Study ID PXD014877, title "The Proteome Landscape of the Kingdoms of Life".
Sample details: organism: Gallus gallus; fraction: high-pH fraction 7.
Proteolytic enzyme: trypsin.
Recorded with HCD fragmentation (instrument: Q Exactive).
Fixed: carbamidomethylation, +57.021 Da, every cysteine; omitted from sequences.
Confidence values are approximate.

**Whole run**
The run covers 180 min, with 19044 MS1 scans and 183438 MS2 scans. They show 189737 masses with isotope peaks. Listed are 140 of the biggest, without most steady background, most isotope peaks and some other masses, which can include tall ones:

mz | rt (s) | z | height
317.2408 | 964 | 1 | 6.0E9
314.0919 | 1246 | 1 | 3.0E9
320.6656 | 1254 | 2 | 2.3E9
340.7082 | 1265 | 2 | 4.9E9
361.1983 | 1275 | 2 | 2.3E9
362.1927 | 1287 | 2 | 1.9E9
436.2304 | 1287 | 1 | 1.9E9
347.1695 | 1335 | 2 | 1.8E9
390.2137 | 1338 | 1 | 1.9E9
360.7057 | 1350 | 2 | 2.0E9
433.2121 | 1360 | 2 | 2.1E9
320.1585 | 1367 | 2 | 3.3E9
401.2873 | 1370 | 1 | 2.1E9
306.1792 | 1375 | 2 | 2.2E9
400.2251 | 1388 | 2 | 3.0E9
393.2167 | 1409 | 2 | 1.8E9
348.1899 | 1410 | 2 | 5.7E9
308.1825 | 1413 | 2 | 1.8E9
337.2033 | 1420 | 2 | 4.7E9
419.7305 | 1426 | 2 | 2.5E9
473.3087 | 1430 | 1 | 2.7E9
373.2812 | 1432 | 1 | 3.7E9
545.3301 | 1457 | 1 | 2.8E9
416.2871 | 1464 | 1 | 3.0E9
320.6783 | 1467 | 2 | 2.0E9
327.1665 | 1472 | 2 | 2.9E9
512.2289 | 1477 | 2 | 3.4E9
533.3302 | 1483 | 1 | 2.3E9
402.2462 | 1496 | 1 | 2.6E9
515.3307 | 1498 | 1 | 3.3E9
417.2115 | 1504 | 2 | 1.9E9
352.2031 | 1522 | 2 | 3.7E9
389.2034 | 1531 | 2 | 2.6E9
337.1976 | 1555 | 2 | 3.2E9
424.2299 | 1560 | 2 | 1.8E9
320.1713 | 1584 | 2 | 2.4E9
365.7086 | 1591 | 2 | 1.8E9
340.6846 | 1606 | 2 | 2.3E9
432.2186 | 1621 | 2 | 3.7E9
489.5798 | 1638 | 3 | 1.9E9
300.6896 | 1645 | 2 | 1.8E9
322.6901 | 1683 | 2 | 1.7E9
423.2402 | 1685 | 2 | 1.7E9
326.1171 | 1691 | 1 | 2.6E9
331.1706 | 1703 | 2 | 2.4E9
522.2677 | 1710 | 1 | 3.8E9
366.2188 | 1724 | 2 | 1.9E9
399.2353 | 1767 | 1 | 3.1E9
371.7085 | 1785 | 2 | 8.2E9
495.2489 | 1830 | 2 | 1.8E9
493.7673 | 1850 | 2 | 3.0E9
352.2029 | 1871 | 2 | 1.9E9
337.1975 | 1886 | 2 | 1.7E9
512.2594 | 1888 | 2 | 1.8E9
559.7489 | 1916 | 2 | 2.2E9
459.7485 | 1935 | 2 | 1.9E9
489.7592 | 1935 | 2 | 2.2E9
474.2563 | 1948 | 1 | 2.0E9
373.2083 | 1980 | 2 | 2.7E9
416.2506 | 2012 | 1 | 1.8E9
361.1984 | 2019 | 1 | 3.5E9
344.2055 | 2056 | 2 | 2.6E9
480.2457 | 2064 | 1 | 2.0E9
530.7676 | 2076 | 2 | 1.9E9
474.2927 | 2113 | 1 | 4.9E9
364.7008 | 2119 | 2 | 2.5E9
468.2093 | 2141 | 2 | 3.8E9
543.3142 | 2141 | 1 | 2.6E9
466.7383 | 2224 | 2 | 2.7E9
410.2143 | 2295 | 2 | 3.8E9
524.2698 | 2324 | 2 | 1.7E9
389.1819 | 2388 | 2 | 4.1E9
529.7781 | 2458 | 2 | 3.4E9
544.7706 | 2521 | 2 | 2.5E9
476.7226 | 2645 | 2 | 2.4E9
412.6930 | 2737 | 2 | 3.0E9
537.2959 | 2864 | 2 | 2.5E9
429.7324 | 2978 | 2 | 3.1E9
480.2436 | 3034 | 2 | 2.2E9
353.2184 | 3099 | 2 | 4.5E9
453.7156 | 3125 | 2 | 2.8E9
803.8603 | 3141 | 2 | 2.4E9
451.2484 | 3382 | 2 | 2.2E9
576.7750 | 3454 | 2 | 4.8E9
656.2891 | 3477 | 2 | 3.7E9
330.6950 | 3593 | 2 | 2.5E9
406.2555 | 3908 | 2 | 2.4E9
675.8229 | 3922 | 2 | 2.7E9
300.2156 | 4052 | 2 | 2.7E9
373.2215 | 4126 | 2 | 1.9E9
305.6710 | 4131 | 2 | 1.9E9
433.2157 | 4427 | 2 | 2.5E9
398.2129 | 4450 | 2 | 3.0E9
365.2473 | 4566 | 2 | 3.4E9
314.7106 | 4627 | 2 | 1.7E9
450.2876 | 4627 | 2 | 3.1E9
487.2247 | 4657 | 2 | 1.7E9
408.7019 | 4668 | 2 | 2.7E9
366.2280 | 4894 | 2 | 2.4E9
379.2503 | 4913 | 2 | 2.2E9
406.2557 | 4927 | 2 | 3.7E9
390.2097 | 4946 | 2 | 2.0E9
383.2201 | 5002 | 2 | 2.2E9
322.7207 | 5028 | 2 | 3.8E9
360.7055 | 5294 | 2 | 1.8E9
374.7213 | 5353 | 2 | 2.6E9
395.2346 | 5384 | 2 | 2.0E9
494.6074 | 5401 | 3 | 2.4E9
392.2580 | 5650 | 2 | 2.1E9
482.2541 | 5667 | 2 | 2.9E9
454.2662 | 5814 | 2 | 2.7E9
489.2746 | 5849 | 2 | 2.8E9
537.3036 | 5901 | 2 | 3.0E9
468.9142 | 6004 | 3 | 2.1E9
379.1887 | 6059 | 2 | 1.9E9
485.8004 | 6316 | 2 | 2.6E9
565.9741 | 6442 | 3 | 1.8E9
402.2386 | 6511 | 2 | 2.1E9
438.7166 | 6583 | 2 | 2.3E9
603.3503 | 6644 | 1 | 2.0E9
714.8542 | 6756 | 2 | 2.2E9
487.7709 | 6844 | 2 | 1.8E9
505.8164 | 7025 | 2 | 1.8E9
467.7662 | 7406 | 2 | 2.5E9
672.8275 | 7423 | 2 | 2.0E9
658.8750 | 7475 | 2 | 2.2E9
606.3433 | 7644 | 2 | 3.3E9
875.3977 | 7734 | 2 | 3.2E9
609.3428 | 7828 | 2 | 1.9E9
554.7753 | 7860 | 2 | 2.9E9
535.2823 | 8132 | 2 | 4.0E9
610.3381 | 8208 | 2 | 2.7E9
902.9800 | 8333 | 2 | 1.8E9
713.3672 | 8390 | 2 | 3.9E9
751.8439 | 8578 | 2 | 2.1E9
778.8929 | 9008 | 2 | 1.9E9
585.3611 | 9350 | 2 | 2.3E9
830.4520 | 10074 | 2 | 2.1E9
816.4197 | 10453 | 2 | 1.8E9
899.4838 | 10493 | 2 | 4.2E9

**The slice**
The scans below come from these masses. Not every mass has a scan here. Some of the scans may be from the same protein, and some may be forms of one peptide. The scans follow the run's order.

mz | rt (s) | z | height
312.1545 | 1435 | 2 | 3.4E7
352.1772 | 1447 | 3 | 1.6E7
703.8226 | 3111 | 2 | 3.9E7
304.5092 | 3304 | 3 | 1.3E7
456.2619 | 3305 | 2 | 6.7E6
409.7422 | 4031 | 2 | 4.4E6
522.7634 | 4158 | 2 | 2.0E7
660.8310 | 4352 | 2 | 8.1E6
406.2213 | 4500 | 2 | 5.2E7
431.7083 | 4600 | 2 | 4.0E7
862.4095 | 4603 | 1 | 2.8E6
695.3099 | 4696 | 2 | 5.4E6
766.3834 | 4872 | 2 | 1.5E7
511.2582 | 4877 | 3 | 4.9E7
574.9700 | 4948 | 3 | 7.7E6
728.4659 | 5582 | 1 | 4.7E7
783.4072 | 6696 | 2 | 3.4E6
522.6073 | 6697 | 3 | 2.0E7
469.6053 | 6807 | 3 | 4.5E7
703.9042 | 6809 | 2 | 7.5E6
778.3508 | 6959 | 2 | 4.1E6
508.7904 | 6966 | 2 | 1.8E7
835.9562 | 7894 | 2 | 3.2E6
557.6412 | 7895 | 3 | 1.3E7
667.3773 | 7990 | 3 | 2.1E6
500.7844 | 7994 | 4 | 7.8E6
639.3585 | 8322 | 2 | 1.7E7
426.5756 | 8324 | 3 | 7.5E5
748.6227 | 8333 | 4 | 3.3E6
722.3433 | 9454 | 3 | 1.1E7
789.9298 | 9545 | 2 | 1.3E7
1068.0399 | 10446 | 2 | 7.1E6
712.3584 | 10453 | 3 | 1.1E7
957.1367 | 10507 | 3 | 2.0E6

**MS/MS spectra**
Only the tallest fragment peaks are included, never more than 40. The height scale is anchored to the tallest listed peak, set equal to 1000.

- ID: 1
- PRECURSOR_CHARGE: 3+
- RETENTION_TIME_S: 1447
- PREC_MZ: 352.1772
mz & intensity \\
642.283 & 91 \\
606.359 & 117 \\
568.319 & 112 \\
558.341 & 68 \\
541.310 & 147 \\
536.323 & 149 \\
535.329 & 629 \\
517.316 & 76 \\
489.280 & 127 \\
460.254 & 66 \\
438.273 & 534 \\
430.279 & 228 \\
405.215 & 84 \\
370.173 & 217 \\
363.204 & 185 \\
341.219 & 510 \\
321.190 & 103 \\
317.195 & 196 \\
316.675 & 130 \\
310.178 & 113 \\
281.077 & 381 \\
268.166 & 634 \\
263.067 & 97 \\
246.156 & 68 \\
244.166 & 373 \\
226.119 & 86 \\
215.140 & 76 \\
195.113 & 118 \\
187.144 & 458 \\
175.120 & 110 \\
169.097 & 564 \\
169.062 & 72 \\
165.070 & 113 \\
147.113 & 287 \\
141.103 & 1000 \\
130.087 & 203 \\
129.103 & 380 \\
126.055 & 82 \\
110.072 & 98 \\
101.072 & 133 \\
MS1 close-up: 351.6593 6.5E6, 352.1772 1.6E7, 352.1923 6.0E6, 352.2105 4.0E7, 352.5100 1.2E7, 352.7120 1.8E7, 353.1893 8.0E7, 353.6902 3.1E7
Proposed sequence: TLTPDDHQK
Confidence in the match: 75%
From: Tumor necrosis factor receptor type 1-associated DEATH domain protein (TRADD, A0A8V0ZU42), if the peptide is right
Fragment assignments: 147.113 = y1, 642.283 = y5, 370.173 = y6²⁺, 215.140 = b2, 129.103 = y1-H2O, 130.087 = y1-NH3, 187.144 = a2, 101.072 = Q immonium, 110.072 = H immonium

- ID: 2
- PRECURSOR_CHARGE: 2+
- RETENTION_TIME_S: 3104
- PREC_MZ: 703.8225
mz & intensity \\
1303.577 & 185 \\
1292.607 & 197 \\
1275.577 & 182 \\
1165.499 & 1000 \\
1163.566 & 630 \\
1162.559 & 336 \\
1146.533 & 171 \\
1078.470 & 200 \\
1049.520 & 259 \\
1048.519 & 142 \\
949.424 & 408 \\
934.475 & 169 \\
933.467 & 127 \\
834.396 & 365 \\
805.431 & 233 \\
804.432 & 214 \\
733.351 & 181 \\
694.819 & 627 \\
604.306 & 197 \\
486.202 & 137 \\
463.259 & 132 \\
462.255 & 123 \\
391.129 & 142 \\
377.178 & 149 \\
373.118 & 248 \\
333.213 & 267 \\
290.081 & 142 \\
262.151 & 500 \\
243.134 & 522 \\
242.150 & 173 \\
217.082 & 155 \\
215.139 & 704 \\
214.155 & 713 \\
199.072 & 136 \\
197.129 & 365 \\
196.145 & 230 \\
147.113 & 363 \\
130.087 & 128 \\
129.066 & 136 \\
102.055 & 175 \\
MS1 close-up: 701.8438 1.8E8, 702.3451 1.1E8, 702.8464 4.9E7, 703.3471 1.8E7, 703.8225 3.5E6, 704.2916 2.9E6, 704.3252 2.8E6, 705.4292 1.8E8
Proposed sequence: QISEDTENLDSR
Confidence in the match: 99%
From: E3 ubiquitin-protein ligase (NEDD4, A0A8V0ZVY4)
Fragment assignments: 262.151 = y2, 377.178 = y3, 604.306 = y5, 733.351 = y6, 834.396 = y7, 949.424 = y8, 1078.470 = y9, 1165.499 = y10, 242.150 = b2, 214.155 = a2, 694.819 = parent-H2O²⁺, 102.055 = E immonium

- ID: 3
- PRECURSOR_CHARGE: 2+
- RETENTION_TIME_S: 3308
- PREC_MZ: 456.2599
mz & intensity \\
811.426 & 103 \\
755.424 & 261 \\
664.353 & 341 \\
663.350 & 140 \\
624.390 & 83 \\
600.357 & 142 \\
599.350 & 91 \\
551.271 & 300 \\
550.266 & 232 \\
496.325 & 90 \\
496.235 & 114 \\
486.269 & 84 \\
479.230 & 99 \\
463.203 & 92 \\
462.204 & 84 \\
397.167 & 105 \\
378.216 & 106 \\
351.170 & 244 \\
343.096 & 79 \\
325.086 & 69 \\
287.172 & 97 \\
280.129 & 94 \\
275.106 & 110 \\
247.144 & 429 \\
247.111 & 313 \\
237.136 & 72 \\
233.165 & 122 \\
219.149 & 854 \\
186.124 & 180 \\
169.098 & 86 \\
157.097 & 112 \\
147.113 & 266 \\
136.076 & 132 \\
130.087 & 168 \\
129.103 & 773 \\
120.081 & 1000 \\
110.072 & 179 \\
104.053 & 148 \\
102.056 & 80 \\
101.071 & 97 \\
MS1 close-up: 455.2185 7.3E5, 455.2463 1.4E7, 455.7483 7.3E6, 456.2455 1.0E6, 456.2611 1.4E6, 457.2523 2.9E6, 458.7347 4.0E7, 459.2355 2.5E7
Proposed sequence: GVMQHVLK
Confidence in the match: 98%
From: Ras GTPase-activating protein 1 (RASA1, A0A8V0XNP5)
Fragment assignments: 147.113 = y1, 496.325 = y4, 624.390 = y5, 755.424 = y6, 378.216 = y6²⁺, 157.097 = b2, 130.087 = y1-NH3, 129.103 = a2, 397.167 = internal-MQH, 496.235 = internal-VMQH, 101.071 = Q immonium, 104.053 = M immonium, 110.072 = H immonium

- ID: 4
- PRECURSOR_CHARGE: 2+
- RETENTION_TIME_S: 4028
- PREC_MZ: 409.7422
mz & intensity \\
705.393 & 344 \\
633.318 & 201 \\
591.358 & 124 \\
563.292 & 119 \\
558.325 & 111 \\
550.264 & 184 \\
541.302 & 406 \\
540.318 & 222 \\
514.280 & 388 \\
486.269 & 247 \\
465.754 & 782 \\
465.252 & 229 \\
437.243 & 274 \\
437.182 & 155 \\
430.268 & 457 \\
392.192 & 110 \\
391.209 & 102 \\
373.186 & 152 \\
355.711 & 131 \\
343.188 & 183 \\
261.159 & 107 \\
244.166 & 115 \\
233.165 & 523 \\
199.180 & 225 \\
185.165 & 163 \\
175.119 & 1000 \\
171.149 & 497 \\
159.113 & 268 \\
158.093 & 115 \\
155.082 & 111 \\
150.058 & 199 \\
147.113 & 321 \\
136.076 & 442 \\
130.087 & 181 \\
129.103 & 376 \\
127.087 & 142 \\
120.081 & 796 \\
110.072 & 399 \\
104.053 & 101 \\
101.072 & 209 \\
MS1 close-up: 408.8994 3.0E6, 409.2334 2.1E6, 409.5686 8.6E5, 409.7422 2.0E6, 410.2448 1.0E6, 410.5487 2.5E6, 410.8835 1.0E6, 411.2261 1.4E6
Proposed sequence: LFQSVPK
Confidence in the match: 85%
Fragment assignments: 147.113 = y1, 244.166 = y2, 430.268 = y4, 558.325 = y5, 705.393 = y6, 261.159 = b2, 129.103 = y1-H2O, 130.087 = y1-NH3, 540.318 = y5-H2O, 541.302 = y5-NH3, 233.165 = a2, 101.072 = Q immonium, 120.081 = F immonium

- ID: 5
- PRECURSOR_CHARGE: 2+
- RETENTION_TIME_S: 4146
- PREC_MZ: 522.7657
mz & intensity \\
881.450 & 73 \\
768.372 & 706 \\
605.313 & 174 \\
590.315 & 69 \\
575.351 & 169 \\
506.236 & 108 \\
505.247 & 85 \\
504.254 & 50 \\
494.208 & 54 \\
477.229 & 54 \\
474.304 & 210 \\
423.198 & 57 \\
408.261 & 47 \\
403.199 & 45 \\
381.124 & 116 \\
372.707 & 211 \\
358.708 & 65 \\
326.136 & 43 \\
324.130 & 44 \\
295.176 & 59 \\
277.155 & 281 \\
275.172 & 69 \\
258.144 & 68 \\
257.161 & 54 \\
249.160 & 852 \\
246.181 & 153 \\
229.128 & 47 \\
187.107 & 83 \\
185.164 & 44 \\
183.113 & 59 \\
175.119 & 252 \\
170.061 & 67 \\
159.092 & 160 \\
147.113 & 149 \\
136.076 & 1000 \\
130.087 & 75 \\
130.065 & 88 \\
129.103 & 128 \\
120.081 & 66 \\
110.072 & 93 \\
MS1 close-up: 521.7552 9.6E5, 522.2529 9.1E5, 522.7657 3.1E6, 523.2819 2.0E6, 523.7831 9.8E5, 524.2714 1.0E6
Proposed sequence: YIYGCLQK
Confidence in the match: 90%
From: Ras GTPase-activating protein 1 (RASA1, A0A8V0XNP5)
Fragment assignments: 147.113 = y1, 275.172 = y2, 605.313 = y5, 768.372 = y6, 881.450 = y7, 277.155 = b2, 129.103 = y1-H2O, 130.087 = y1-NH3, 257.161 = y2-H2O, 258.144 = y2-NH3, 249.160 = a2, 381.124 = internal-YGC, 494.208 = internal-IYGC, 136.076 = Y immonium

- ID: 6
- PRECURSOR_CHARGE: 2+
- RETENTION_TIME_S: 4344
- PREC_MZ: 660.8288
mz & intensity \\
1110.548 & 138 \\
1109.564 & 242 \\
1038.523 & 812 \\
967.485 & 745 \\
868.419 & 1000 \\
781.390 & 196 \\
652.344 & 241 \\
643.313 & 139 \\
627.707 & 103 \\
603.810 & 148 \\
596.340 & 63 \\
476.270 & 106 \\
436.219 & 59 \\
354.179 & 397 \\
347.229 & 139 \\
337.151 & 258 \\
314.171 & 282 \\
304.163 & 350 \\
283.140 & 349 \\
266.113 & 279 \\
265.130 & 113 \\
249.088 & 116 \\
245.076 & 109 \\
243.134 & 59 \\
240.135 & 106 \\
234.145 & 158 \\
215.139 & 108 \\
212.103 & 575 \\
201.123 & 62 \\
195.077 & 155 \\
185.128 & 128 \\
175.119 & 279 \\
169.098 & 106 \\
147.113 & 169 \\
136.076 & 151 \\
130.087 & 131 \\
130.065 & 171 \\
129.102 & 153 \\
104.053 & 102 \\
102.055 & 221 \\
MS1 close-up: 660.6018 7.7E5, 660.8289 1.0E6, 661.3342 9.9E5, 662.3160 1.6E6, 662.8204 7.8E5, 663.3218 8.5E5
Proposed sequence: NPAAVSESLYNR
Confidence in the match: 99%
From: Transferrin receptor protein 1 (TFRC, Q90997)
Fragment assignments: 175.119 = y1, 652.344 = y5, 781.390 = y6, 868.419 = y7, 967.485 = y8, 1038.523 = y9, 1109.564 = y10, 603.810 = y11²⁺, 212.103 = b2, 283.140 = b3, 354.179 = b4, 195.077 = b2-NH3, 265.130 = b3-H2O, 266.113 = b3-NH3, 337.151 = b4-NH3, 436.219 = b5-NH3, 169.098 = internal-PA, 201.123 = internal-SL, 240.135 = internal-PAA, 102.055 = E immonium, 136.076 = Y immonium

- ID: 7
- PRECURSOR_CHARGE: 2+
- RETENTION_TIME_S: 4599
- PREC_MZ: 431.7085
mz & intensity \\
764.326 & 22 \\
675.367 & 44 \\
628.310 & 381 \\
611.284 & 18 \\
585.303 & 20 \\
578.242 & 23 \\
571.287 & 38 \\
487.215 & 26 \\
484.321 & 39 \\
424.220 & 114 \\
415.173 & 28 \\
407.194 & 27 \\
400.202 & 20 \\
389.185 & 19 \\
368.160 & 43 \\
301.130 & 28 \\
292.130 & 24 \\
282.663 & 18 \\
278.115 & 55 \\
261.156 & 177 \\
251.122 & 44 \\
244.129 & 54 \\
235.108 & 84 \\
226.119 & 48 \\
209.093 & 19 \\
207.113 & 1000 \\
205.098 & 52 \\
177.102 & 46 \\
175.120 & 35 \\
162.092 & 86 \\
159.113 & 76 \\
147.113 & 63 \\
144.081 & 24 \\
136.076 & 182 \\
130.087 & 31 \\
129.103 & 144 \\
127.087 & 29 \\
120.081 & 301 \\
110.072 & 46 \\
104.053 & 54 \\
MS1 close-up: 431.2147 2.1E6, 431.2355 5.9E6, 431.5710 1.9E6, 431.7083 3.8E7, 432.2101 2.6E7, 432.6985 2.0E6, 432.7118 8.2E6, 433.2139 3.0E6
Proposed sequence: SFGFYNK
Confidence in the match: 99%
From: Transferrin receptor protein 1 (TFRC, Q90997)
Fragment assignments: 147.113 = y1, 261.156 = y2, 424.220 = y3, 571.287 = y4, 628.310 = y5, 235.108 = b2, 292.130 = b3, 129.103 = y1-H2O, 130.087 = y1-NH3, 244.129 = y2-NH3, 407.194 = y3-NH3, 611.284 = y5-NH3, 207.113 = a2, 177.102 = internal-FG-CO, 205.098 = internal-FG, 278.115 = internal-YN, 368.160 = internal-GFY, 120.081 = F immonium, 136.076 = Y immonium

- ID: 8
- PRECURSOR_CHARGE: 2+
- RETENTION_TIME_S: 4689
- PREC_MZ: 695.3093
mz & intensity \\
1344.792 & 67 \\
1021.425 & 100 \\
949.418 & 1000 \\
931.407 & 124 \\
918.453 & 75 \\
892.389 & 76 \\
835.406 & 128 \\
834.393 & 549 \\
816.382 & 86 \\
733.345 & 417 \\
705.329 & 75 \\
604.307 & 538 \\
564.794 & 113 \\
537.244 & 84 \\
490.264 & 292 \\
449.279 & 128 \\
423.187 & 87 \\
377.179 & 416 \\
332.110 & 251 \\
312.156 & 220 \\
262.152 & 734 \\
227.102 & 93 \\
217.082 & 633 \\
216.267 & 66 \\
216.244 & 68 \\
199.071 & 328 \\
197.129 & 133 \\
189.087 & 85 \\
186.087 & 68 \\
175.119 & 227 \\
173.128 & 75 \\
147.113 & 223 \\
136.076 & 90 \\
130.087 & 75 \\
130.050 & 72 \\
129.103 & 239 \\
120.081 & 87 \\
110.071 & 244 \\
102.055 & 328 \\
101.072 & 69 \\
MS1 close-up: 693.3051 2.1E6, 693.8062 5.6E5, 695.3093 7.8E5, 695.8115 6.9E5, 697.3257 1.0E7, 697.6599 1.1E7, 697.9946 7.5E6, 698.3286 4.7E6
Compared with scan 2, the neutral mass is about 17.03 Da lighter. Recurring here: that scan's y2, y3, y5, y6, y7 and y8.
Proposed sequence: (pyro)-QISEDTENLDSR
Confidence in the match: 99%
From: E3 ubiquitin-protein ligase (NEDD4, A0A8V0ZVY4)
Fragment assignments: 175.119 = y1, 262.152 = y2, 377.179 = y3, 490.264 = y4, 604.307 = y5, 733.345 = y6, 834.393 = y7, 949.418 = y8, 312.156 = b3, 816.382 = y7-H2O, 931.407 = y8-H2O, 423.187 = b4-H2O, 197.129 = a2, 189.087 = internal-SE-CO, 199.071 = internal-SE-H2O, 217.082 = internal-SE, 332.110 = internal-SED, 101.072 = Q immonium, 102.055 = E immonium

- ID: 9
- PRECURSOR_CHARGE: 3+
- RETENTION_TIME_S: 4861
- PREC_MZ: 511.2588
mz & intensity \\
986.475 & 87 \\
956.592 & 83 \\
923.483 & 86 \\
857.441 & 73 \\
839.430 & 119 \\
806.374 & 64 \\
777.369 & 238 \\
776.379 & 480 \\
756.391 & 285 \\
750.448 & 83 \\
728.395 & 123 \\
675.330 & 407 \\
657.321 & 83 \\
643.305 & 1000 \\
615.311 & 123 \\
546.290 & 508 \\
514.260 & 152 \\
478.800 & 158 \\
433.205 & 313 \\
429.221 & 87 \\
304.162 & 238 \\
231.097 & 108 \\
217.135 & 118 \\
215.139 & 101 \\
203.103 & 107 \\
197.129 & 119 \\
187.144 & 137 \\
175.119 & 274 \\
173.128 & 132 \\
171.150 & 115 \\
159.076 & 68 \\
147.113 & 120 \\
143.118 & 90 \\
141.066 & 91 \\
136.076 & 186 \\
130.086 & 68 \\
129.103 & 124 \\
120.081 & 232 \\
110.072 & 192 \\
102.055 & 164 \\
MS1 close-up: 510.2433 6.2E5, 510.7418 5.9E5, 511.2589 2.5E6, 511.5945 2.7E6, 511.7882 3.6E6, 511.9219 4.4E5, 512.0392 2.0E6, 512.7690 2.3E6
Proposed sequence: LRDEEITELEER
Confidence in the match: 99%
From: Tumor necrosis factor receptor type 1-associated DEATH domain protein (TRADD, A0A8V0ZU42)
Fragment assignments: 175.119 = y1, 304.162 = y2, 433.205 = y3, 546.290 = y4, 675.330 = y5, 776.379 = y6, 514.260 = b4, 643.305 = b5, 756.391 = b6, 857.441 = b7, 429.221 = b7²⁺, 986.475 = b8, 657.321 = y5-H2O, 839.430 = b7-H2O, 615.311 = a5, 728.395 = a6, 187.144 = internal-IT-CO, 197.129 = internal-IT-H2O, 203.103 = internal-TE-CO, 215.139 = internal-IT, 231.097 = internal-TE, 102.055 = E immonium

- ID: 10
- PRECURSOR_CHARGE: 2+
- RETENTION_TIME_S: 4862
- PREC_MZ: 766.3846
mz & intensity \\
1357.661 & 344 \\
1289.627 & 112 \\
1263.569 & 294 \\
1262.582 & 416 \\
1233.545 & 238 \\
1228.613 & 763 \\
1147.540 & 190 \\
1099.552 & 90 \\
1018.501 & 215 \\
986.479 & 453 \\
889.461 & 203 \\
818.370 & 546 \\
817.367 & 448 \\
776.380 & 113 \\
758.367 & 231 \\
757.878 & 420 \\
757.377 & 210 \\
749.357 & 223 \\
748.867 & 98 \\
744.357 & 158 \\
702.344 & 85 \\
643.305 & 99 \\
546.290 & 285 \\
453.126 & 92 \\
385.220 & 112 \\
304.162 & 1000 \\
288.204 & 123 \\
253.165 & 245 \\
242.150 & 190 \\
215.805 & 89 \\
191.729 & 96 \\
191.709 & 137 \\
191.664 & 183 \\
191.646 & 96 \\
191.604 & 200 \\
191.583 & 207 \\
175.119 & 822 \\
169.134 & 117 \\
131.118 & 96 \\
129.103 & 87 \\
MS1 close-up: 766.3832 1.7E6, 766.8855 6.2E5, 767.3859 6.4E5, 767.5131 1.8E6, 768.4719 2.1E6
Same neutral mass as scan 9, in a different charge state and at about the same time. Recurring here: that scan's b5, b8, y1, y2, y4 and y6.
Proposed sequence: LRDEEITELEER
Confidence in the match: 99%
From: Tumor necrosis factor receptor type 1-associated DEATH domain protein (TRADD, A0A8V0ZU42)
Fragment assignments: 175.119 = y1, 304.162 = y2, 546.290 = y4, 776.380 = y6, 889.461 = y7, 1018.501 = y8, 1147.540 = y9, 1262.582 = y10, 385.220 = b3, 643.305 = b5, 986.479 = b8, 1099.552 = b9, 1228.613 = b10, 1357.661 = b11, 758.367 = y6-H2O, 253.165 = b2-NH3, 757.377 = parent-H2O²⁺, 757.878 = parent-NH3²⁺

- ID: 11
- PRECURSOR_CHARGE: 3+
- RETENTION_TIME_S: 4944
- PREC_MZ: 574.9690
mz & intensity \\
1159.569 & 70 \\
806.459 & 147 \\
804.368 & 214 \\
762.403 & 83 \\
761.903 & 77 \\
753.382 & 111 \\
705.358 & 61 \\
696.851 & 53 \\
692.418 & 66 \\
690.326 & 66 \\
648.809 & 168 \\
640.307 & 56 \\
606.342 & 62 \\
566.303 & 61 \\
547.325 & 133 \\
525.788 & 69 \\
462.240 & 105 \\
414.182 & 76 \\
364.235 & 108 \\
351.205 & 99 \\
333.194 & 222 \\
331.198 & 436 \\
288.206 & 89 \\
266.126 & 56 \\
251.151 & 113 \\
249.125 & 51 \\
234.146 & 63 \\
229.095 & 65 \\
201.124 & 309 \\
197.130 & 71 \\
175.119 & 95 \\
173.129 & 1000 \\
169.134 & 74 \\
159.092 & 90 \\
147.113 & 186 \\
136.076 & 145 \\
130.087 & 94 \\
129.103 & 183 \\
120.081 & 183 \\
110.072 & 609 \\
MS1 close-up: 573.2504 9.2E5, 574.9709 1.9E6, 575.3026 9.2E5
Proposed sequence: SLILHQNINNNMPSK
Confidence in the match: 99%
From: Tumor necrosis factor receptor type 1-associated DEATH domain protein (TRADD, A0A8V0ZU42)
Fragment assignments: 147.113 = y1, 234.146 = y2, 331.198 = y3, 462.240 = y4, 690.326 = y6, 804.368 = y7, 1159.569 = y10, 648.809 = y11²⁺, 705.358 = y12²⁺, 761.903 = y13²⁺, 201.124 = b2, 692.418 = b6, 806.459 = b7, 696.851 = b12²⁺, 129.103 = y1-H2O, 130.087 = y1-NH3, 640.307 = y11-NH3²⁺, 753.382 = y13-NH3²⁺, 173.129 = a2, 229.095 = internal-NN, 251.151 = internal-LH, 266.126 = internal-HQ, 364.235 = internal-ILH, 110.072 = H immonium, 762.403 = y13²⁺+i

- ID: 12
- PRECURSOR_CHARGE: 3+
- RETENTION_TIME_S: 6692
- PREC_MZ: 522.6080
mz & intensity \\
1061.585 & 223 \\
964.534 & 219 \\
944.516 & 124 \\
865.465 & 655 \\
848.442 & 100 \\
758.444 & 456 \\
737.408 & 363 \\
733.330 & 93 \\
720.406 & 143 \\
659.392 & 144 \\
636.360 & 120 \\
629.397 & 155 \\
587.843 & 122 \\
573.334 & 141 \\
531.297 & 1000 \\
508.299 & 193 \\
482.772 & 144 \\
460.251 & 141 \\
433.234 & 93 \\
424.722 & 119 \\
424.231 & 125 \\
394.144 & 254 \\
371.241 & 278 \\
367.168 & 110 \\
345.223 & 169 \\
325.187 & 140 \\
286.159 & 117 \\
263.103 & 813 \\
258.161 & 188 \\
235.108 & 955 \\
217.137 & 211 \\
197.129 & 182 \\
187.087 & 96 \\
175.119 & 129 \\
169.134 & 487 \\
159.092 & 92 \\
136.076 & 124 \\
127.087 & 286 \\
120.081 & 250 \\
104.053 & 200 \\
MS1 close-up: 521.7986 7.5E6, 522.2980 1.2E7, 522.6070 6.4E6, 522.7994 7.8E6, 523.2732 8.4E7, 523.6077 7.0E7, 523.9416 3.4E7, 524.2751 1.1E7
Proposed sequence: LTHDHELFLDIGR
Confidence in the match: 90%
From: Transferrin receptor protein 1 (TFRC, Q90997)
Fragment assignments: 175.119 = y1, 345.223 = y3, 460.251 = y4, 573.334 = y5, 720.406 = y6, 733.330 = b6, 367.168 = b6²⁺, 944.516 = y8-H2O, 197.129 = b2-H2O, 120.081 = F immonium

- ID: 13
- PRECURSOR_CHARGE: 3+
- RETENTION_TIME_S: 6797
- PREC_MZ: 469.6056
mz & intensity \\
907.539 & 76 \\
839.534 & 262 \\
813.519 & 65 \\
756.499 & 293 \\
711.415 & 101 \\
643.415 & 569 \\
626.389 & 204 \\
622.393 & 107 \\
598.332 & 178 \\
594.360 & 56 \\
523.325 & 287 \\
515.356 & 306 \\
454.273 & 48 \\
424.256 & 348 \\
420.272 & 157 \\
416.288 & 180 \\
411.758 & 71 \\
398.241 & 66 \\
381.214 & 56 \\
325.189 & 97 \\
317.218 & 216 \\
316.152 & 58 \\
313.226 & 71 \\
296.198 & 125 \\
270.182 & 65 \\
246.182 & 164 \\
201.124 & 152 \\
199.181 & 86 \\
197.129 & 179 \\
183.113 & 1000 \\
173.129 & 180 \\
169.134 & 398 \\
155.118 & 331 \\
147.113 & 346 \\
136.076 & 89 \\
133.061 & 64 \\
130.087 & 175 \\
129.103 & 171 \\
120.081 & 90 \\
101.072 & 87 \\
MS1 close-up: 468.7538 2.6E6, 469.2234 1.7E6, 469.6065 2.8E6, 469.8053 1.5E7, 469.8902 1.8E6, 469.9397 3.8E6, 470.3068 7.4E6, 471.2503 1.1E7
Proposed sequence: ISLDAPVLGASHVK
Confidence in the match: 90%
From: Transferrin receptor protein 1 (TFRC, Q90997)
Fragment assignments: 147.113 = y1, 246.182 = y2, 598.332 = y6, 711.415 = y7, 907.539 = y9, 454.273 = y9²⁺, 201.124 = b2, 129.103 = y1-H2O, 130.087 = y1-NH3, 183.113 = b2-H2O, 296.198 = b3-H2O, 173.129 = a2, 270.182 = internal-VLG, 316.152 = internal-SLD

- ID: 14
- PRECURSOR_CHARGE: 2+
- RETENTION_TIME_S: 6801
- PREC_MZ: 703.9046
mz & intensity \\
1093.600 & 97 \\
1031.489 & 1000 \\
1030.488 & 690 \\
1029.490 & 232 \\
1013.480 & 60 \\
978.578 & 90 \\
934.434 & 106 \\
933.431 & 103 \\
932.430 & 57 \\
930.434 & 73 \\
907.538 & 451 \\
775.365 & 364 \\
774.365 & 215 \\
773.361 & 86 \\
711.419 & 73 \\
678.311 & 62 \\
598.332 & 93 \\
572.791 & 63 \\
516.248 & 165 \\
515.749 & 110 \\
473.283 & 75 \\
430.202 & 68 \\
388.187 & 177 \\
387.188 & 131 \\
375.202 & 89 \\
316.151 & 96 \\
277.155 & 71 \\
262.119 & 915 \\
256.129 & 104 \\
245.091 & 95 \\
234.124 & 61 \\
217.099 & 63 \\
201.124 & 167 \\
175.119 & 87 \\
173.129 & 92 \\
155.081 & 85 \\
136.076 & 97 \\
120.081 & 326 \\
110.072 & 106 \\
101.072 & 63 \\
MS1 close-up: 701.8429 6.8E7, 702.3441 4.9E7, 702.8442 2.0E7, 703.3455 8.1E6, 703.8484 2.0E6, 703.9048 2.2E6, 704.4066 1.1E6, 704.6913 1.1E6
The same neutral mass as scan 13, at another charge and at about the same time. Shared peaks include scan 13's b2, y6, y7 and y9.
Proposed sequence: ISLDAPVLGASHVK
Confidence in the match: 90%
From: Transferrin receptor protein 1 (TFRC, Q90997)
Fragment assignments: 598.332 = y6, 711.419 = y7, 907.538 = y9, 978.578 = y10, 1093.600 = y11, 201.124 = b2, 173.129 = a2, 110.072 = H immonium

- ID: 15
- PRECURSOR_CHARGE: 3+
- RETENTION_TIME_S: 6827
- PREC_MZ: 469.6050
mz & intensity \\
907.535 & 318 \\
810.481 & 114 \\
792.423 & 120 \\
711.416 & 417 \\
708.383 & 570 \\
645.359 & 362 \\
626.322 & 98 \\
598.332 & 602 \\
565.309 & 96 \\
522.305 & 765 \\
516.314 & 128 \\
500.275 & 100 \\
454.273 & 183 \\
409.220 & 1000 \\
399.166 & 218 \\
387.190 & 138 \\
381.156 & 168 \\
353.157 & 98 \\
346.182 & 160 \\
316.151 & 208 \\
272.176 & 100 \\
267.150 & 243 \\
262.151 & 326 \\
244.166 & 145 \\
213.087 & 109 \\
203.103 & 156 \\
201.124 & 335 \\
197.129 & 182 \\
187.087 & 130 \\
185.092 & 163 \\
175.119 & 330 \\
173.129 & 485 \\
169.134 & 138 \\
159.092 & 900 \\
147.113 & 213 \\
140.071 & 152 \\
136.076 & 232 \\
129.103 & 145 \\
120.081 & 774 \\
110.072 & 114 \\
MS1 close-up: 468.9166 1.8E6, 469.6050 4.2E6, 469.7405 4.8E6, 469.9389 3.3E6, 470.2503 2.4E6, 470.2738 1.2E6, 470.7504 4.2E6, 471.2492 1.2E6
Same neutral mass as scan 14, at another charge and at about the same time. The peaks in common include scan 14's b2, y6, y7 and y9.
Proposed sequence: ISLDAPVLGASHVK
Confidence in the match: 90%
From: Transferrin receptor protein 1 (TFRC, Q90997)
Fragment assignments: 147.113 = y1, 598.332 = y6, 711.416 = y7, 810.481 = y8, 907.535 = y9, 454.273 = y9²⁺, 201.124 = b2, 500.275 = b5, 129.103 = y1-H2O, 262.151 = y5-H2O²⁺, 173.129 = a2, 316.151 = internal-SLD, 353.157 = internal-GASH, 387.190 = internal-SLDA, 110.072 = H immonium

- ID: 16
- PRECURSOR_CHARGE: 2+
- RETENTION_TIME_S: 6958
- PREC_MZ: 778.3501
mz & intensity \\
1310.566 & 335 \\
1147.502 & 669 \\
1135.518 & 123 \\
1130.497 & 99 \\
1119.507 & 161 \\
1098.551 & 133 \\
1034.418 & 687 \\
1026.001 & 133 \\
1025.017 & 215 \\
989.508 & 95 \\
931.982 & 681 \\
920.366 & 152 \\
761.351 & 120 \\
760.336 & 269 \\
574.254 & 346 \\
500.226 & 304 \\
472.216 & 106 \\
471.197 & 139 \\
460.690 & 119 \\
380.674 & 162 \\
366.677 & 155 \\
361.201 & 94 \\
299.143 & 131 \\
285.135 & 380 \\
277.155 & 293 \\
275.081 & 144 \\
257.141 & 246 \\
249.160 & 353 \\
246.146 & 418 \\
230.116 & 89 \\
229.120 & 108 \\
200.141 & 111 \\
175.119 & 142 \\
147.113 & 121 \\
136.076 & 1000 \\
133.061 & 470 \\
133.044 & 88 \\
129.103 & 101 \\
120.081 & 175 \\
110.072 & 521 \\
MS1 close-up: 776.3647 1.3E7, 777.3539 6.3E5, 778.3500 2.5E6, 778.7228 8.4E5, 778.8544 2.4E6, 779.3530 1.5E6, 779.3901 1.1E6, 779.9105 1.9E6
Proposed sequence: HFTNPYCNIYLN
Confidence in the match: 99%
From: Ras GTPase-activating protein 1 (RASA1, A0A8V0XNP5)
Fragment assignments: 133.061 = y1, 246.146 = y2, 285.135 = b2, 500.226 = b4, 760.336 = b6, 380.674 = b6²⁺, 920.366 = b7, 460.690 = b7²⁺, 1034.418 = b8, 1147.502 = b9, 574.254 = b9²⁺, 1310.566 = b10, 229.120 = y2-NH3, 257.141 = a2, 1119.507 = a9, 249.160 = internal-IY-CO, 275.081 = internal-CN, 277.155 = internal-IY, 110.072 = H immonium, 120.081 = F immonium, 133.044 = C(cam) immonium, 136.076 = Y immonium

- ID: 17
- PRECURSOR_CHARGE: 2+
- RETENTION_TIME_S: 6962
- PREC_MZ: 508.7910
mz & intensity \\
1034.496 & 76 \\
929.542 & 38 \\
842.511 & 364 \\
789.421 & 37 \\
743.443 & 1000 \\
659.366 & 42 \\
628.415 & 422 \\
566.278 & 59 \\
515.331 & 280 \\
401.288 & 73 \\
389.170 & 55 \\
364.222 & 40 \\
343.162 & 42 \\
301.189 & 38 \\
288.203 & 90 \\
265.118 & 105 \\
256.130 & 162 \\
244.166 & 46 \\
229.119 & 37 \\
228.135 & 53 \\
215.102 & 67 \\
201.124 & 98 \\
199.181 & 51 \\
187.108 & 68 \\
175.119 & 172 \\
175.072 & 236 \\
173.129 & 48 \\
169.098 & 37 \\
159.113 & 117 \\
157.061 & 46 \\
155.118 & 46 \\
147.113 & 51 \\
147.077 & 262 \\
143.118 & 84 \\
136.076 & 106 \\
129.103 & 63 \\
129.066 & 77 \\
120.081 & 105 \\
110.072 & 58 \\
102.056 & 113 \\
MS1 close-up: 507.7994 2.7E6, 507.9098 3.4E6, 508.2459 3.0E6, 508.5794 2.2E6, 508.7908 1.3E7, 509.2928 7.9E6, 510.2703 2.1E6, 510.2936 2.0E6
Proposed sequence: SSVDLNLLR
Confidence in the match: 99%
From: Transferrin receptor protein 1 (TFRC, Q90997)
Fragment assignments: 175.119 = y1, 288.203 = y2, 401.288 = y3, 515.331 = y4, 628.415 = y5, 743.443 = y6, 842.511 = y7, 929.542 = y8, 175.072 = b2, 389.170 = b4, 157.061 = b2-H2O, 256.130 = b3-H2O, 147.077 = a2, 159.113 = internal-SV-CO, 169.098 = internal-SV-H2O, 187.108 = internal-SV, 201.124 = internal-DL-CO, 215.102 = internal-VD, 228.135 = internal-LN, 229.119 = internal-DL, 343.162 = internal-DLN

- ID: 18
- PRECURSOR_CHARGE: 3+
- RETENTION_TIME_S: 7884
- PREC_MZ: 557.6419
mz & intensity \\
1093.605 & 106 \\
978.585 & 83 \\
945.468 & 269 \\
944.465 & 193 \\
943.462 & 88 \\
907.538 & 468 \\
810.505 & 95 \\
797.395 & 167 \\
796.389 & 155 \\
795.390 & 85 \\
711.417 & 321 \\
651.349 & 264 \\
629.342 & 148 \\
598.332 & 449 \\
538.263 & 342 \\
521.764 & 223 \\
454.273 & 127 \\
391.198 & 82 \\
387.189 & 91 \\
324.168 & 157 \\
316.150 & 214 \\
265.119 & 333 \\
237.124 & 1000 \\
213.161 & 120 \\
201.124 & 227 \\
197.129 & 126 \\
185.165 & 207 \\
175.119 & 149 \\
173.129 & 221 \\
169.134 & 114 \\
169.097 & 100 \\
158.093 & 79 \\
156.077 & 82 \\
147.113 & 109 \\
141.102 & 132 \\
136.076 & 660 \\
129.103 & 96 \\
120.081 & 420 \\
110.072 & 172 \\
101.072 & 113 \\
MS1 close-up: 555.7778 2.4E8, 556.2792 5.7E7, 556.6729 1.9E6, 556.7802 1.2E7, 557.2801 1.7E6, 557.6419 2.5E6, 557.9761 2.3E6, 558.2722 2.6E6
Against scan 13, the neutral mass is about 264.11 Da heavier. The peaks in common include scan 13's y1, y6, y7, y9 and y9²⁺.
Proposed sequence: TYISLDAPVLGASHVK
Confidence in the match: 90%
From: Transferrin receptor protein 1 (TFRC, Q90997)
Fragment assignments: 147.113 = y1, 598.332 = y6, 711.417 = y7, 907.538 = y9, 454.273 = y9²⁺, 1093.605 = y11, 265.119 = b2, 129.103 = y1-H2O, 237.124 = a2, 141.102 = internal-AP-CO, 169.097 = internal-AP, 169.134 = internal-PV-CO, 173.129 = internal-IS-CO, 185.165 = internal-VL-CO, 197.129 = internal-PV, 201.124 = internal-IS, 213.161 = internal-VL, 316.150 = internal-SLD, 324.168 = internal-SHV, 387.189 = internal-SLDA, 110.072 = H immonium, 136.076 = Y immonium

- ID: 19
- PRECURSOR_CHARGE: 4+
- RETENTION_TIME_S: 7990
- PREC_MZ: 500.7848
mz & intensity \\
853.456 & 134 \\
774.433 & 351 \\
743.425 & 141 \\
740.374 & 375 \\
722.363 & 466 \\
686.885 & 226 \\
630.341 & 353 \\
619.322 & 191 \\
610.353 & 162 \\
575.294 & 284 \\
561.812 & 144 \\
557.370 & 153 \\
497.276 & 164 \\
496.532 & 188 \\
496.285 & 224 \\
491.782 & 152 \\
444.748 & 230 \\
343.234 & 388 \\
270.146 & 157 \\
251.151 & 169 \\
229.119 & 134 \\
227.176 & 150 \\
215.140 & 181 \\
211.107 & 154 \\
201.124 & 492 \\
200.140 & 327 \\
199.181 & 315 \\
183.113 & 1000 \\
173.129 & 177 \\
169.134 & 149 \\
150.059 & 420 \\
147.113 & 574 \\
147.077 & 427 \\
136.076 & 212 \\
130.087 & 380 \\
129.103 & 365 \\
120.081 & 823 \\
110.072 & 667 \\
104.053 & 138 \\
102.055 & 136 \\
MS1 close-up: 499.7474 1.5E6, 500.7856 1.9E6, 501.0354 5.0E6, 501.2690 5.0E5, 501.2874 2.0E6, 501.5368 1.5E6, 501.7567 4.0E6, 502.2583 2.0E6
Proposed sequence: QVSSLILHVEEAHTLPVK
Confidence in the match: 90%
From: Ras GTPase-activating protein 1 (RASA1, A0A8V0XNP5)
Fragment assignments: 147.113 = y1, 343.234 = y3, 557.370 = y5, 561.812 = y10²⁺, 630.341 = y11²⁺, 686.885 = y12²⁺, 743.425 = y13²⁺, 129.103 = y1-H2O, 130.087 = y1-NH3, 211.107 = b2-NH3, 497.276 = b5-H2O, 610.353 = b6-H2O, 200.140 = a2, 496.285 = parent-H2O⁴⁺, 496.532 = parent-NH3⁴⁺, 102.055 = E immonium, 110.072 = H immonium

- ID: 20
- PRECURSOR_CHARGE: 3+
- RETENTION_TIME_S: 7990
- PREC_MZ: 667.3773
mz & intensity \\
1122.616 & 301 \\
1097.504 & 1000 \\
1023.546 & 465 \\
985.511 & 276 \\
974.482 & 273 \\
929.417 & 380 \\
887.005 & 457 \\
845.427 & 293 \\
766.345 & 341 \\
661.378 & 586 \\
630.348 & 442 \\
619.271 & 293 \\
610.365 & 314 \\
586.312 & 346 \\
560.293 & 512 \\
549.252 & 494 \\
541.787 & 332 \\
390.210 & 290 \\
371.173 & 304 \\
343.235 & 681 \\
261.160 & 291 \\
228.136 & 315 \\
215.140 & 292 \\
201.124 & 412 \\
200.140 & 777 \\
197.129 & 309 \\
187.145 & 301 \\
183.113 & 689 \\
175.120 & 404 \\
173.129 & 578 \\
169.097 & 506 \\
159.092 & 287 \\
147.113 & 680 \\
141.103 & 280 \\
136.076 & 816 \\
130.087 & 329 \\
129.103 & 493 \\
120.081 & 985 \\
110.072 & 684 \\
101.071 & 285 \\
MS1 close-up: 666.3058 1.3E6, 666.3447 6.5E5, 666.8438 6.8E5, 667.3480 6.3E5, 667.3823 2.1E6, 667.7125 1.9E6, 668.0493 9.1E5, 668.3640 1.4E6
The same neutral mass as scan 19, at another charge and at about the same time. Recurring here: that scan's y1, y3 and y11²⁺.
Proposed sequence: QVSSLILHVEEAHTLPVK
Confidence in the match: 90%
From: Ras GTPase-activating protein 1 (RASA1, A0A8V0XNP5)
Fragment assignments: 147.113 = y1, 343.235 = y3, 1023.546 = y9, 1122.616 = y10, 630.348 = y11²⁺, 887.005 = y16²⁺, 228.136 = b2, 129.103 = y1-H2O, 130.087 = y1-NH3, 610.365 = b6-H2O, 101.071 = a1, 200.140 = a2, 661.378 = parent-H2O³⁺, 110.072 = H immonium

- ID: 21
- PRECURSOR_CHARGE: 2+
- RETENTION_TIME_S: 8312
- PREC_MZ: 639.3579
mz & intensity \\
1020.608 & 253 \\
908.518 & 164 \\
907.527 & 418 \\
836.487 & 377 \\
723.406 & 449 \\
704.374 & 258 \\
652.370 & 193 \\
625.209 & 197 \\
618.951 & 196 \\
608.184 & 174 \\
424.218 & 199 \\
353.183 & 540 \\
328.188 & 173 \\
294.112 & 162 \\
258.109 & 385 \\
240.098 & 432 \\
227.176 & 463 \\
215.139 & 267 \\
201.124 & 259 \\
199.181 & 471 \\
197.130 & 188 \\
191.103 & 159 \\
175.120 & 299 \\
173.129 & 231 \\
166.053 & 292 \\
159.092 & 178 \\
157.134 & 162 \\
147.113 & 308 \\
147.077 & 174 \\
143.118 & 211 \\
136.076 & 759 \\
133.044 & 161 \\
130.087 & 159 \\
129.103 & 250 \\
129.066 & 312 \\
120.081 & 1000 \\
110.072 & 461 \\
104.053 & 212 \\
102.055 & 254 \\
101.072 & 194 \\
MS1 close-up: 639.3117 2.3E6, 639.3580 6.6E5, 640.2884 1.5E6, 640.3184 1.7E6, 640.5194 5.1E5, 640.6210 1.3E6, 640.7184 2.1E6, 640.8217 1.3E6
Proposed sequence: EQLALATW(kyn)TIK
Confidence in the match: 85%
From: Transferrin receptor protein 1 (TFRC, Q90997)
Fragment assignments: 147.113 = y1, 652.370 = y5, 723.406 = y6, 836.487 = y7, 907.527 = y8, 1020.608 = y9, 258.109 = b2, 129.103 = y1-H2O, 130.087 = y1-NH3, 240.098 = b2-H2O, 353.183 = b3-H2O, 424.218 = b4-H2O, 102.055 = a1, 101.072 = Q immonium, 159.092 = W immonium

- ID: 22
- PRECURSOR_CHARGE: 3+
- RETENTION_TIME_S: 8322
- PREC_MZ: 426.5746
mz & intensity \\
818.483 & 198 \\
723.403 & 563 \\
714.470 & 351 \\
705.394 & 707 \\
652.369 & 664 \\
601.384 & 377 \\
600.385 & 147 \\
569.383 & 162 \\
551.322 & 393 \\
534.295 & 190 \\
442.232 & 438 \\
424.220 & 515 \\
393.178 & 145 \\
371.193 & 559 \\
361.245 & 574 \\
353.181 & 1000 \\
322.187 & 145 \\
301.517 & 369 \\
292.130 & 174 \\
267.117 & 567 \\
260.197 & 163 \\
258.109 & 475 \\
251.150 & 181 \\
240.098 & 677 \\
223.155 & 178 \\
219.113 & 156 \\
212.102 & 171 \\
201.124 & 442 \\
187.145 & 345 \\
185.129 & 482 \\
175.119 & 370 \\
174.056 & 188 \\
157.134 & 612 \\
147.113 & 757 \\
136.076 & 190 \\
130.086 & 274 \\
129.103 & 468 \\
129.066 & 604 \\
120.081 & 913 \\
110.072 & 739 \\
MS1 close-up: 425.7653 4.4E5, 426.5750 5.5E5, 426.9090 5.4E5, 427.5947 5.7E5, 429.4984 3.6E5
The same neutral mass as scan 21, in a different charge state and at about the same time. The peaks in common include scan 21's b2, y1, y5 and y6.
Proposed sequence: EQLALATW(kyn)TIK
Confidence in the match: 90%
From: Transferrin receptor protein 1 (TFRC, Q90997)
Fragment assignments: 147.113 = y1, 260.197 = y2, 361.245 = y3, 551.322 = y4, 652.369 = y5, 723.403 = y6, 258.109 = b2, 371.193 = b3, 442.232 = b4, 129.103 = y1-H2O, 130.086 = y1-NH3, 534.295 = y4-NH3, 705.394 = y6-H2O, 818.483 = y7-H2O, 240.098 = b2-H2O, 353.181 = b3-H2O, 424.220 = b4-H2O, 157.134 = internal-LA-CO, 185.129 = internal-LA, 292.130 = internal-TW(kyn), 393.178 = internal-TW(kyn)T

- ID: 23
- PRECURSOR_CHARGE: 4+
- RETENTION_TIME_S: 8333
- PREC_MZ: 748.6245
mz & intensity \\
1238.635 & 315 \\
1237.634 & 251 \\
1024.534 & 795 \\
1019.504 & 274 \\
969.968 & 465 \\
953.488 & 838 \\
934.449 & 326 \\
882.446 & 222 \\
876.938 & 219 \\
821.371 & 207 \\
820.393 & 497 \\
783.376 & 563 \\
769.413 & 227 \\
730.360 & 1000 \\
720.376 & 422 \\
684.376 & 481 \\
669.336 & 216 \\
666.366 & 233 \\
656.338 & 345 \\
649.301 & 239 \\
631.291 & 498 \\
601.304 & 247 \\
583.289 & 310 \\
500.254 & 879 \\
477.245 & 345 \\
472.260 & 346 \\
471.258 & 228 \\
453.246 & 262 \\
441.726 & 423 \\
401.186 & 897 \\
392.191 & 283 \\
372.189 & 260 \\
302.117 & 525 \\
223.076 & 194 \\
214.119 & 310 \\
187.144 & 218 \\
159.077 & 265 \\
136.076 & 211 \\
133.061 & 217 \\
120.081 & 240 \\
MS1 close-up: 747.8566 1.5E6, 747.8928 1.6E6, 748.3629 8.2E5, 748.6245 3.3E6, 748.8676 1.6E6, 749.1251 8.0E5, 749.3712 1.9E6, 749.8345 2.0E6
Proposed sequence: RPTAQDNVAVADIGNMQLEAQHAFTHR picked at isotope +1
Confidence in the match: 90%
From: E3 ubiquitin-protein ligase (NEDD4, A0A8V0ZVY4)
Fragment assignments: 820.393 = y14²⁺, 876.938 = y15²⁺, 934.449 = y16²⁺, 969.968 = y17²⁺, 1019.504 = y18²⁺, 669.336 = b6, 783.376 = b7, 392.191 = b7²⁺, 882.446 = b8, 441.726 = b8²⁺, 953.488 = b9, 477.245 = b9²⁺, 120.081 = F immonium

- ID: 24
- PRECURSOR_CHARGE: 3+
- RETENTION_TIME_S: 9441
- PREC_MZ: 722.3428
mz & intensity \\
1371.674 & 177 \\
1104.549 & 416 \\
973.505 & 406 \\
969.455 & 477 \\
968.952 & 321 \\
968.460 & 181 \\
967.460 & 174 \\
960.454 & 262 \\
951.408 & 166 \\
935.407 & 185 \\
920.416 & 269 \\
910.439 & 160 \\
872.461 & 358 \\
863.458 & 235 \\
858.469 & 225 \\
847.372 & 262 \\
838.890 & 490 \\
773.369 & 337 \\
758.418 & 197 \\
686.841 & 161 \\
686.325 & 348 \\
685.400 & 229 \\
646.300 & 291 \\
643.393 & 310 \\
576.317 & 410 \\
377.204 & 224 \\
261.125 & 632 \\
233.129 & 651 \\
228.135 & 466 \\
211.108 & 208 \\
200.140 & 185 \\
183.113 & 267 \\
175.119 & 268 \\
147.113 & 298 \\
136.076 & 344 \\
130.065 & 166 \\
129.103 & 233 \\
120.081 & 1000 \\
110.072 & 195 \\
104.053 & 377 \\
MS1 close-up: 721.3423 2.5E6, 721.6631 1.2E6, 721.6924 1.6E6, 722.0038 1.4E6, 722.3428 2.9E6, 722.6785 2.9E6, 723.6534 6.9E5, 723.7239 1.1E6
Proposed sequence: M(ox)LMDPMGGIVMTNDGNAILR
Confidence in the match: 65%
Other possibilities: MLM(ox)DPMGGIVMTNDGNAILR, probability 10%; MLMDPM(ox)GGIVMTNDGNAILR, probability 10%
These differ only in where the modification sits.
From: T-complex protein 1 subunit gamma (CCT3, P48605, Drosophila melanogaster) (or a close relative)
Fragment assignments for the first candidate: 175.119 = y1, 643.393 = y6, 758.418 = y7, 872.461 = y8, 973.505 = y9, 1104.549 = y10, 261.125 = b2, 233.129 = a2, 228.135 = internal-GGI, 104.053 = M immonium

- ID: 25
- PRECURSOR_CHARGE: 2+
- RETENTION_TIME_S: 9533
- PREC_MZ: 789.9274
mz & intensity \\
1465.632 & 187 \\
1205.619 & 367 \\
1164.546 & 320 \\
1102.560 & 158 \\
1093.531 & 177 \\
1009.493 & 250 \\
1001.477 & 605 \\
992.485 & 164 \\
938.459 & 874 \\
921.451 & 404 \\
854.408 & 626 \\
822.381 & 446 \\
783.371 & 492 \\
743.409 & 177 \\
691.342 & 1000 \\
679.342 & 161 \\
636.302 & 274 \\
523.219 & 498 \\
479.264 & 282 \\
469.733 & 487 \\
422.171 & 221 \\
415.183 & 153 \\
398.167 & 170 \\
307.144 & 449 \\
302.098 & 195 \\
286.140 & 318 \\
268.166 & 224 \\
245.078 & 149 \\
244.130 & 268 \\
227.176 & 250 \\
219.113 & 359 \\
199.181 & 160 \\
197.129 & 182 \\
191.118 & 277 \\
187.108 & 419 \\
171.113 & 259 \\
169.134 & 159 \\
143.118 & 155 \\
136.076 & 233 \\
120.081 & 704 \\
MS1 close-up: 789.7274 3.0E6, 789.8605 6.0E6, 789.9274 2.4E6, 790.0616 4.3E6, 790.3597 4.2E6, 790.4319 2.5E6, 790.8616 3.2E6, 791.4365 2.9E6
Proposed sequence: LLFPVAPPEPVEDR
Confidence in the match: 90%
From: Ras GTPase-activating protein 1 (RASA1, A0A8V0XNP5)
Fragment assignments: 938.459 = y8, 469.733 = y8²⁺, 1009.493 = y9, 1205.619 = y11, 227.176 = b2, 199.181 = a2, 268.166 = internal-PVA, 120.081 = F immonium
Probably co-isolated: IGDEYFAFITDCK [z=2] - 171.113 = b2, 286.140 = b3, 307.144 = y2, 415.183 = b4, 422.171 = y3, 523.219 = y4, 636.302 = y5, 783.371 = y6, 854.408 = y7, 1001.477 = y8, 1164.546 = y9, 1465.632 = y12

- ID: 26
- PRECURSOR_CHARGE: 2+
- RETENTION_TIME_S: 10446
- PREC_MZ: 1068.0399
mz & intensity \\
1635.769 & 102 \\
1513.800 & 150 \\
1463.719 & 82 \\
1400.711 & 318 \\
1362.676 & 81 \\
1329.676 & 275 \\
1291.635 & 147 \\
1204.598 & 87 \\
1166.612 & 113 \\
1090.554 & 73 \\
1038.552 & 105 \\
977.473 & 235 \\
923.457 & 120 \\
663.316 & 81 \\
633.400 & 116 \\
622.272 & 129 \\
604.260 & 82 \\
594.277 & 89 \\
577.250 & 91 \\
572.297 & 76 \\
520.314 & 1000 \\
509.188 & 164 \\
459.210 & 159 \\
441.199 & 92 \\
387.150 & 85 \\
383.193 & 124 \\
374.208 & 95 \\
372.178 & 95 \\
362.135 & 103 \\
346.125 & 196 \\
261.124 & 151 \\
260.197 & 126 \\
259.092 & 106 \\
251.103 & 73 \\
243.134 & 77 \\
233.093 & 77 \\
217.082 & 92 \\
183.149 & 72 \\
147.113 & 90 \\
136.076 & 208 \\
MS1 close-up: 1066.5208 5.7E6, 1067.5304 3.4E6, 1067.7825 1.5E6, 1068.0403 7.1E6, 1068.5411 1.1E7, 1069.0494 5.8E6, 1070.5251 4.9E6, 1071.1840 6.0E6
Proposed sequence: YSEELLAYQEEFLPYIK
Confidence in the match: 90%
From: Transferrin receptor protein 1 (TFRC, Q90997)
Fragment assignments: 147.113 = y1, 260.197 = y2, 520.314 = y4, 633.400 = y5, 1038.552 = y8, 1166.612 = y9, 1329.676 = y10, 1400.711 = y11, 1513.800 = y12, 251.103 = b2, 509.188 = b4, 622.272 = b5, 233.093 = b2-H2O, 362.135 = b3-H2O, 604.260 = b5-H2O, 594.277 = a5, 217.082 = internal-SE, 243.134 = internal-EL, 259.092 = internal-EE, 261.124 = internal-PY, 346.125 = internal-SEE, 372.178 = internal-EEL, 374.208 = internal-LPY, 387.150 = internal-QEE, 459.210 = internal-SEEL, 136.076 = Y immonium

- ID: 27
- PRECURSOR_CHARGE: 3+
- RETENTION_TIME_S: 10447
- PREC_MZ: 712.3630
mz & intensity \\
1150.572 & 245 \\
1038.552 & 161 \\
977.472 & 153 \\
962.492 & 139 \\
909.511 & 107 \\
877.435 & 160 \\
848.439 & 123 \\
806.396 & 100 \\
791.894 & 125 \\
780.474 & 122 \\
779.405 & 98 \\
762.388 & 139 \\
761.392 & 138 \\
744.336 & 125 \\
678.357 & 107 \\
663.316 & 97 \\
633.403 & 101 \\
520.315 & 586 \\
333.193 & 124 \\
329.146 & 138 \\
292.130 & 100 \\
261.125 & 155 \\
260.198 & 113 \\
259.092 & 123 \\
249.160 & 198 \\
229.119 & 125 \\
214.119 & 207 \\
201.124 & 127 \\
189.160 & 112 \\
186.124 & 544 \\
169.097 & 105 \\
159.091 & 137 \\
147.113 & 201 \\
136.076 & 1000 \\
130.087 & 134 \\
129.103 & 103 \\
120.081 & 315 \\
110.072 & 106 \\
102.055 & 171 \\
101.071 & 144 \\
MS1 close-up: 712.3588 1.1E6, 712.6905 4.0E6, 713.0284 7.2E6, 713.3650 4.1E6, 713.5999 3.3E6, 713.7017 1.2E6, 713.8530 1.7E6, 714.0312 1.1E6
Same neutral mass as scan 26, at another charge and at about the same time. Recurring here: that scan's y1, y2, y4, y5 and y8.
Proposed sequence: YSEELLAYQEEFLPYIK
Confidence in the match: 90%
From: Transferrin receptor protein 1 (TFRC, Q90997)
Fragment assignments: 147.113 = y1, 260.198 = y2, 520.315 = y4, 633.403 = y5, 780.474 = y6, 909.511 = y7, 1038.552 = y8, 806.396 = b7, 129.103 = y1-H2O, 130.087 = y1-NH3, 259.092 = internal-EE, 261.125 = internal-PY, 292.130 = internal-YQ, 101.071 = Q immonium, 102.055 = E immonium, 120.081 = F immonium, 136.076 = Y immonium

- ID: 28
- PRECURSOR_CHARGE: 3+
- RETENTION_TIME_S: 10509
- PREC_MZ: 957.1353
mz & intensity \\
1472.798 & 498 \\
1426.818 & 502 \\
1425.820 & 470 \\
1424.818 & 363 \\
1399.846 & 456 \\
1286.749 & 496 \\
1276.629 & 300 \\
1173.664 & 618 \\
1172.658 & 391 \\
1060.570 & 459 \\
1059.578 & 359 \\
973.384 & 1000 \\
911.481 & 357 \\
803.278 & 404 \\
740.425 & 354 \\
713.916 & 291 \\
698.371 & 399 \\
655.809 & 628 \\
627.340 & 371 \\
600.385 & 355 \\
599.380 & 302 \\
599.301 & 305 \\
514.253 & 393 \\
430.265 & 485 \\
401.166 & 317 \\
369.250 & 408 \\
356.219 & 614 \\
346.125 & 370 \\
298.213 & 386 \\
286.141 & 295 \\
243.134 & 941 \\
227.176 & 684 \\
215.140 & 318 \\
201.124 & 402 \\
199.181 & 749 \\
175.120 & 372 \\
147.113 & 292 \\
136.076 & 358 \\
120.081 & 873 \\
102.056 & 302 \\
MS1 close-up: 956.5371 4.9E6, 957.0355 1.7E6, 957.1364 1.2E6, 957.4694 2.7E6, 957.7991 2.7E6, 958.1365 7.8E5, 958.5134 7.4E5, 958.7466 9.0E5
Proposed sequence: LIAALEENGLTSLSEELLGLHSNEDDS
Confidence in the match: 90%
From: Tumor necrosis factor receptor type 1-associated DEATH domain protein (TRADD, A0A8V0ZU42)
Fragment assignments: 803.278 = y7, 973.384 = y9, 227.176 = b2, 298.213 = b3, 369.250 = b4, 740.425 = b7, 911.481 = b9, 199.181 = a2, 346.125 = internal-SEE, 356.219 = internal-ELL, 102.056 = E immonium

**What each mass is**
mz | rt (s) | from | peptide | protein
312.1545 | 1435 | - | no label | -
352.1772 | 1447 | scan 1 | TLTPDDHQK (uncertain) | TRADD, if the peptide is right
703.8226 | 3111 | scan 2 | QISEDTENLDSR | NEDD4
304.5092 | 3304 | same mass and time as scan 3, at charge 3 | GVMQHVLK | RASA1
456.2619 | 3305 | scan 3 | GVMQHVLK | RASA1
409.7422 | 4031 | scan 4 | LFQSVPK | -
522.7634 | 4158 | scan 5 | YIYGCLQK | RASA1
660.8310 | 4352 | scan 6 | NPAAVSESLYNR | TFRC
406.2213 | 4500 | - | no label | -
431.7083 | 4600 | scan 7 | SFGFYNK | TFRC
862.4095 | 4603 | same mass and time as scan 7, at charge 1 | SFGFYNK | TFRC
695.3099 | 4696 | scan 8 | (pyro)-QISEDTENLDSR | NEDD4
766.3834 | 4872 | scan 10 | LRDEEITELEER | TRADD
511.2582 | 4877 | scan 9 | LRDEEITELEER | TRADD
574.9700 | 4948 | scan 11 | SLILHQNINNNMPSK | TRADD
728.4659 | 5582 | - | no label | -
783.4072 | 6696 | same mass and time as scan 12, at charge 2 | LTHDHELFLDIGR | TFRC
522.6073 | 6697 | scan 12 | LTHDHELFLDIGR | TFRC
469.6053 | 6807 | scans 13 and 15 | ISLDAPVLGASHVK | TFRC
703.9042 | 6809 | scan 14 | ISLDAPVLGASHVK | TFRC
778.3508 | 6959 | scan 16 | HFTNPYCNIYLN | RASA1
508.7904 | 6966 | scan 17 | SSVDLNLLR | TFRC
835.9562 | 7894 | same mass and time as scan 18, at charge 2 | TYISLDAPVLGASHVK | TFRC
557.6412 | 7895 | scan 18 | TYISLDAPVLGASHVK | TFRC
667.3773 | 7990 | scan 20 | QVSSLILHVEEAHTLPVK | RASA1
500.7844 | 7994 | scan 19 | QVSSLILHVEEAHTLPVK | RASA1
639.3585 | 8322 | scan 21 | EQLALATW(kyn)TIK | TFRC
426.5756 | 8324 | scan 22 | EQLALATW(kyn)TIK | TFRC
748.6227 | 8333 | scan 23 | RPTAQDNVAVADIGNMQLEAQHAFTHR picked at isotope +1 | NEDD4
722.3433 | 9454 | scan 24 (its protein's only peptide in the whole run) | M(ox)LMDPMGGIVMTNDGNAILR (site uncertain) | CCT3 (or a close relative) (rests on one peptide)
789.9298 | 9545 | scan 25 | LLFPVAPPEPVEDR | RASA1
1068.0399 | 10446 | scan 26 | YSEELLAYQEEFLPYIK | TFRC
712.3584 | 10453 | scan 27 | YSEELLAYQEEFLPYIK | TFRC
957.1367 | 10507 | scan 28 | LIAALEENGLTSLSEELLGLHSNEDDS | TRADD

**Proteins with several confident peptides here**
- Scans 2, 8 and 23: 2 peptides of E3 ubiquitin-protein ligase (NEDD4, A0A8V0ZVY4). These scans cover residues 257-283 and 285-296 of its 937 residues.
- Scans 3, 5, 16, 19, 20 and 25: 5 peptides of Ras GTPase-activating protein 1 (RASA1, A0A8V0XNP5). These scans cover residues 214-227, 538-567, 818-825 and 963-970 of its 993 residues.
- Scans 6, 7, 12, 13, 14, 15, 17, 18, 21, 22, 26 and 27: 8 peptides of Transferrin receptor protein 1 (TFRC, Q90997). These scans cover residues 493-508, 528-539, 570-576, 617-646 and 740-759 of its 776 residues.
- Scans 9, 10, 11 and 28: 3 peptides of Tumor necrosis factor receptor type 1-associated DEATH domain protein (TRADD, A0A8V0ZU42). These scans cover residues 271-282, 285-299 and 405-431 of its 431 residues. Scan 1 may belong here too.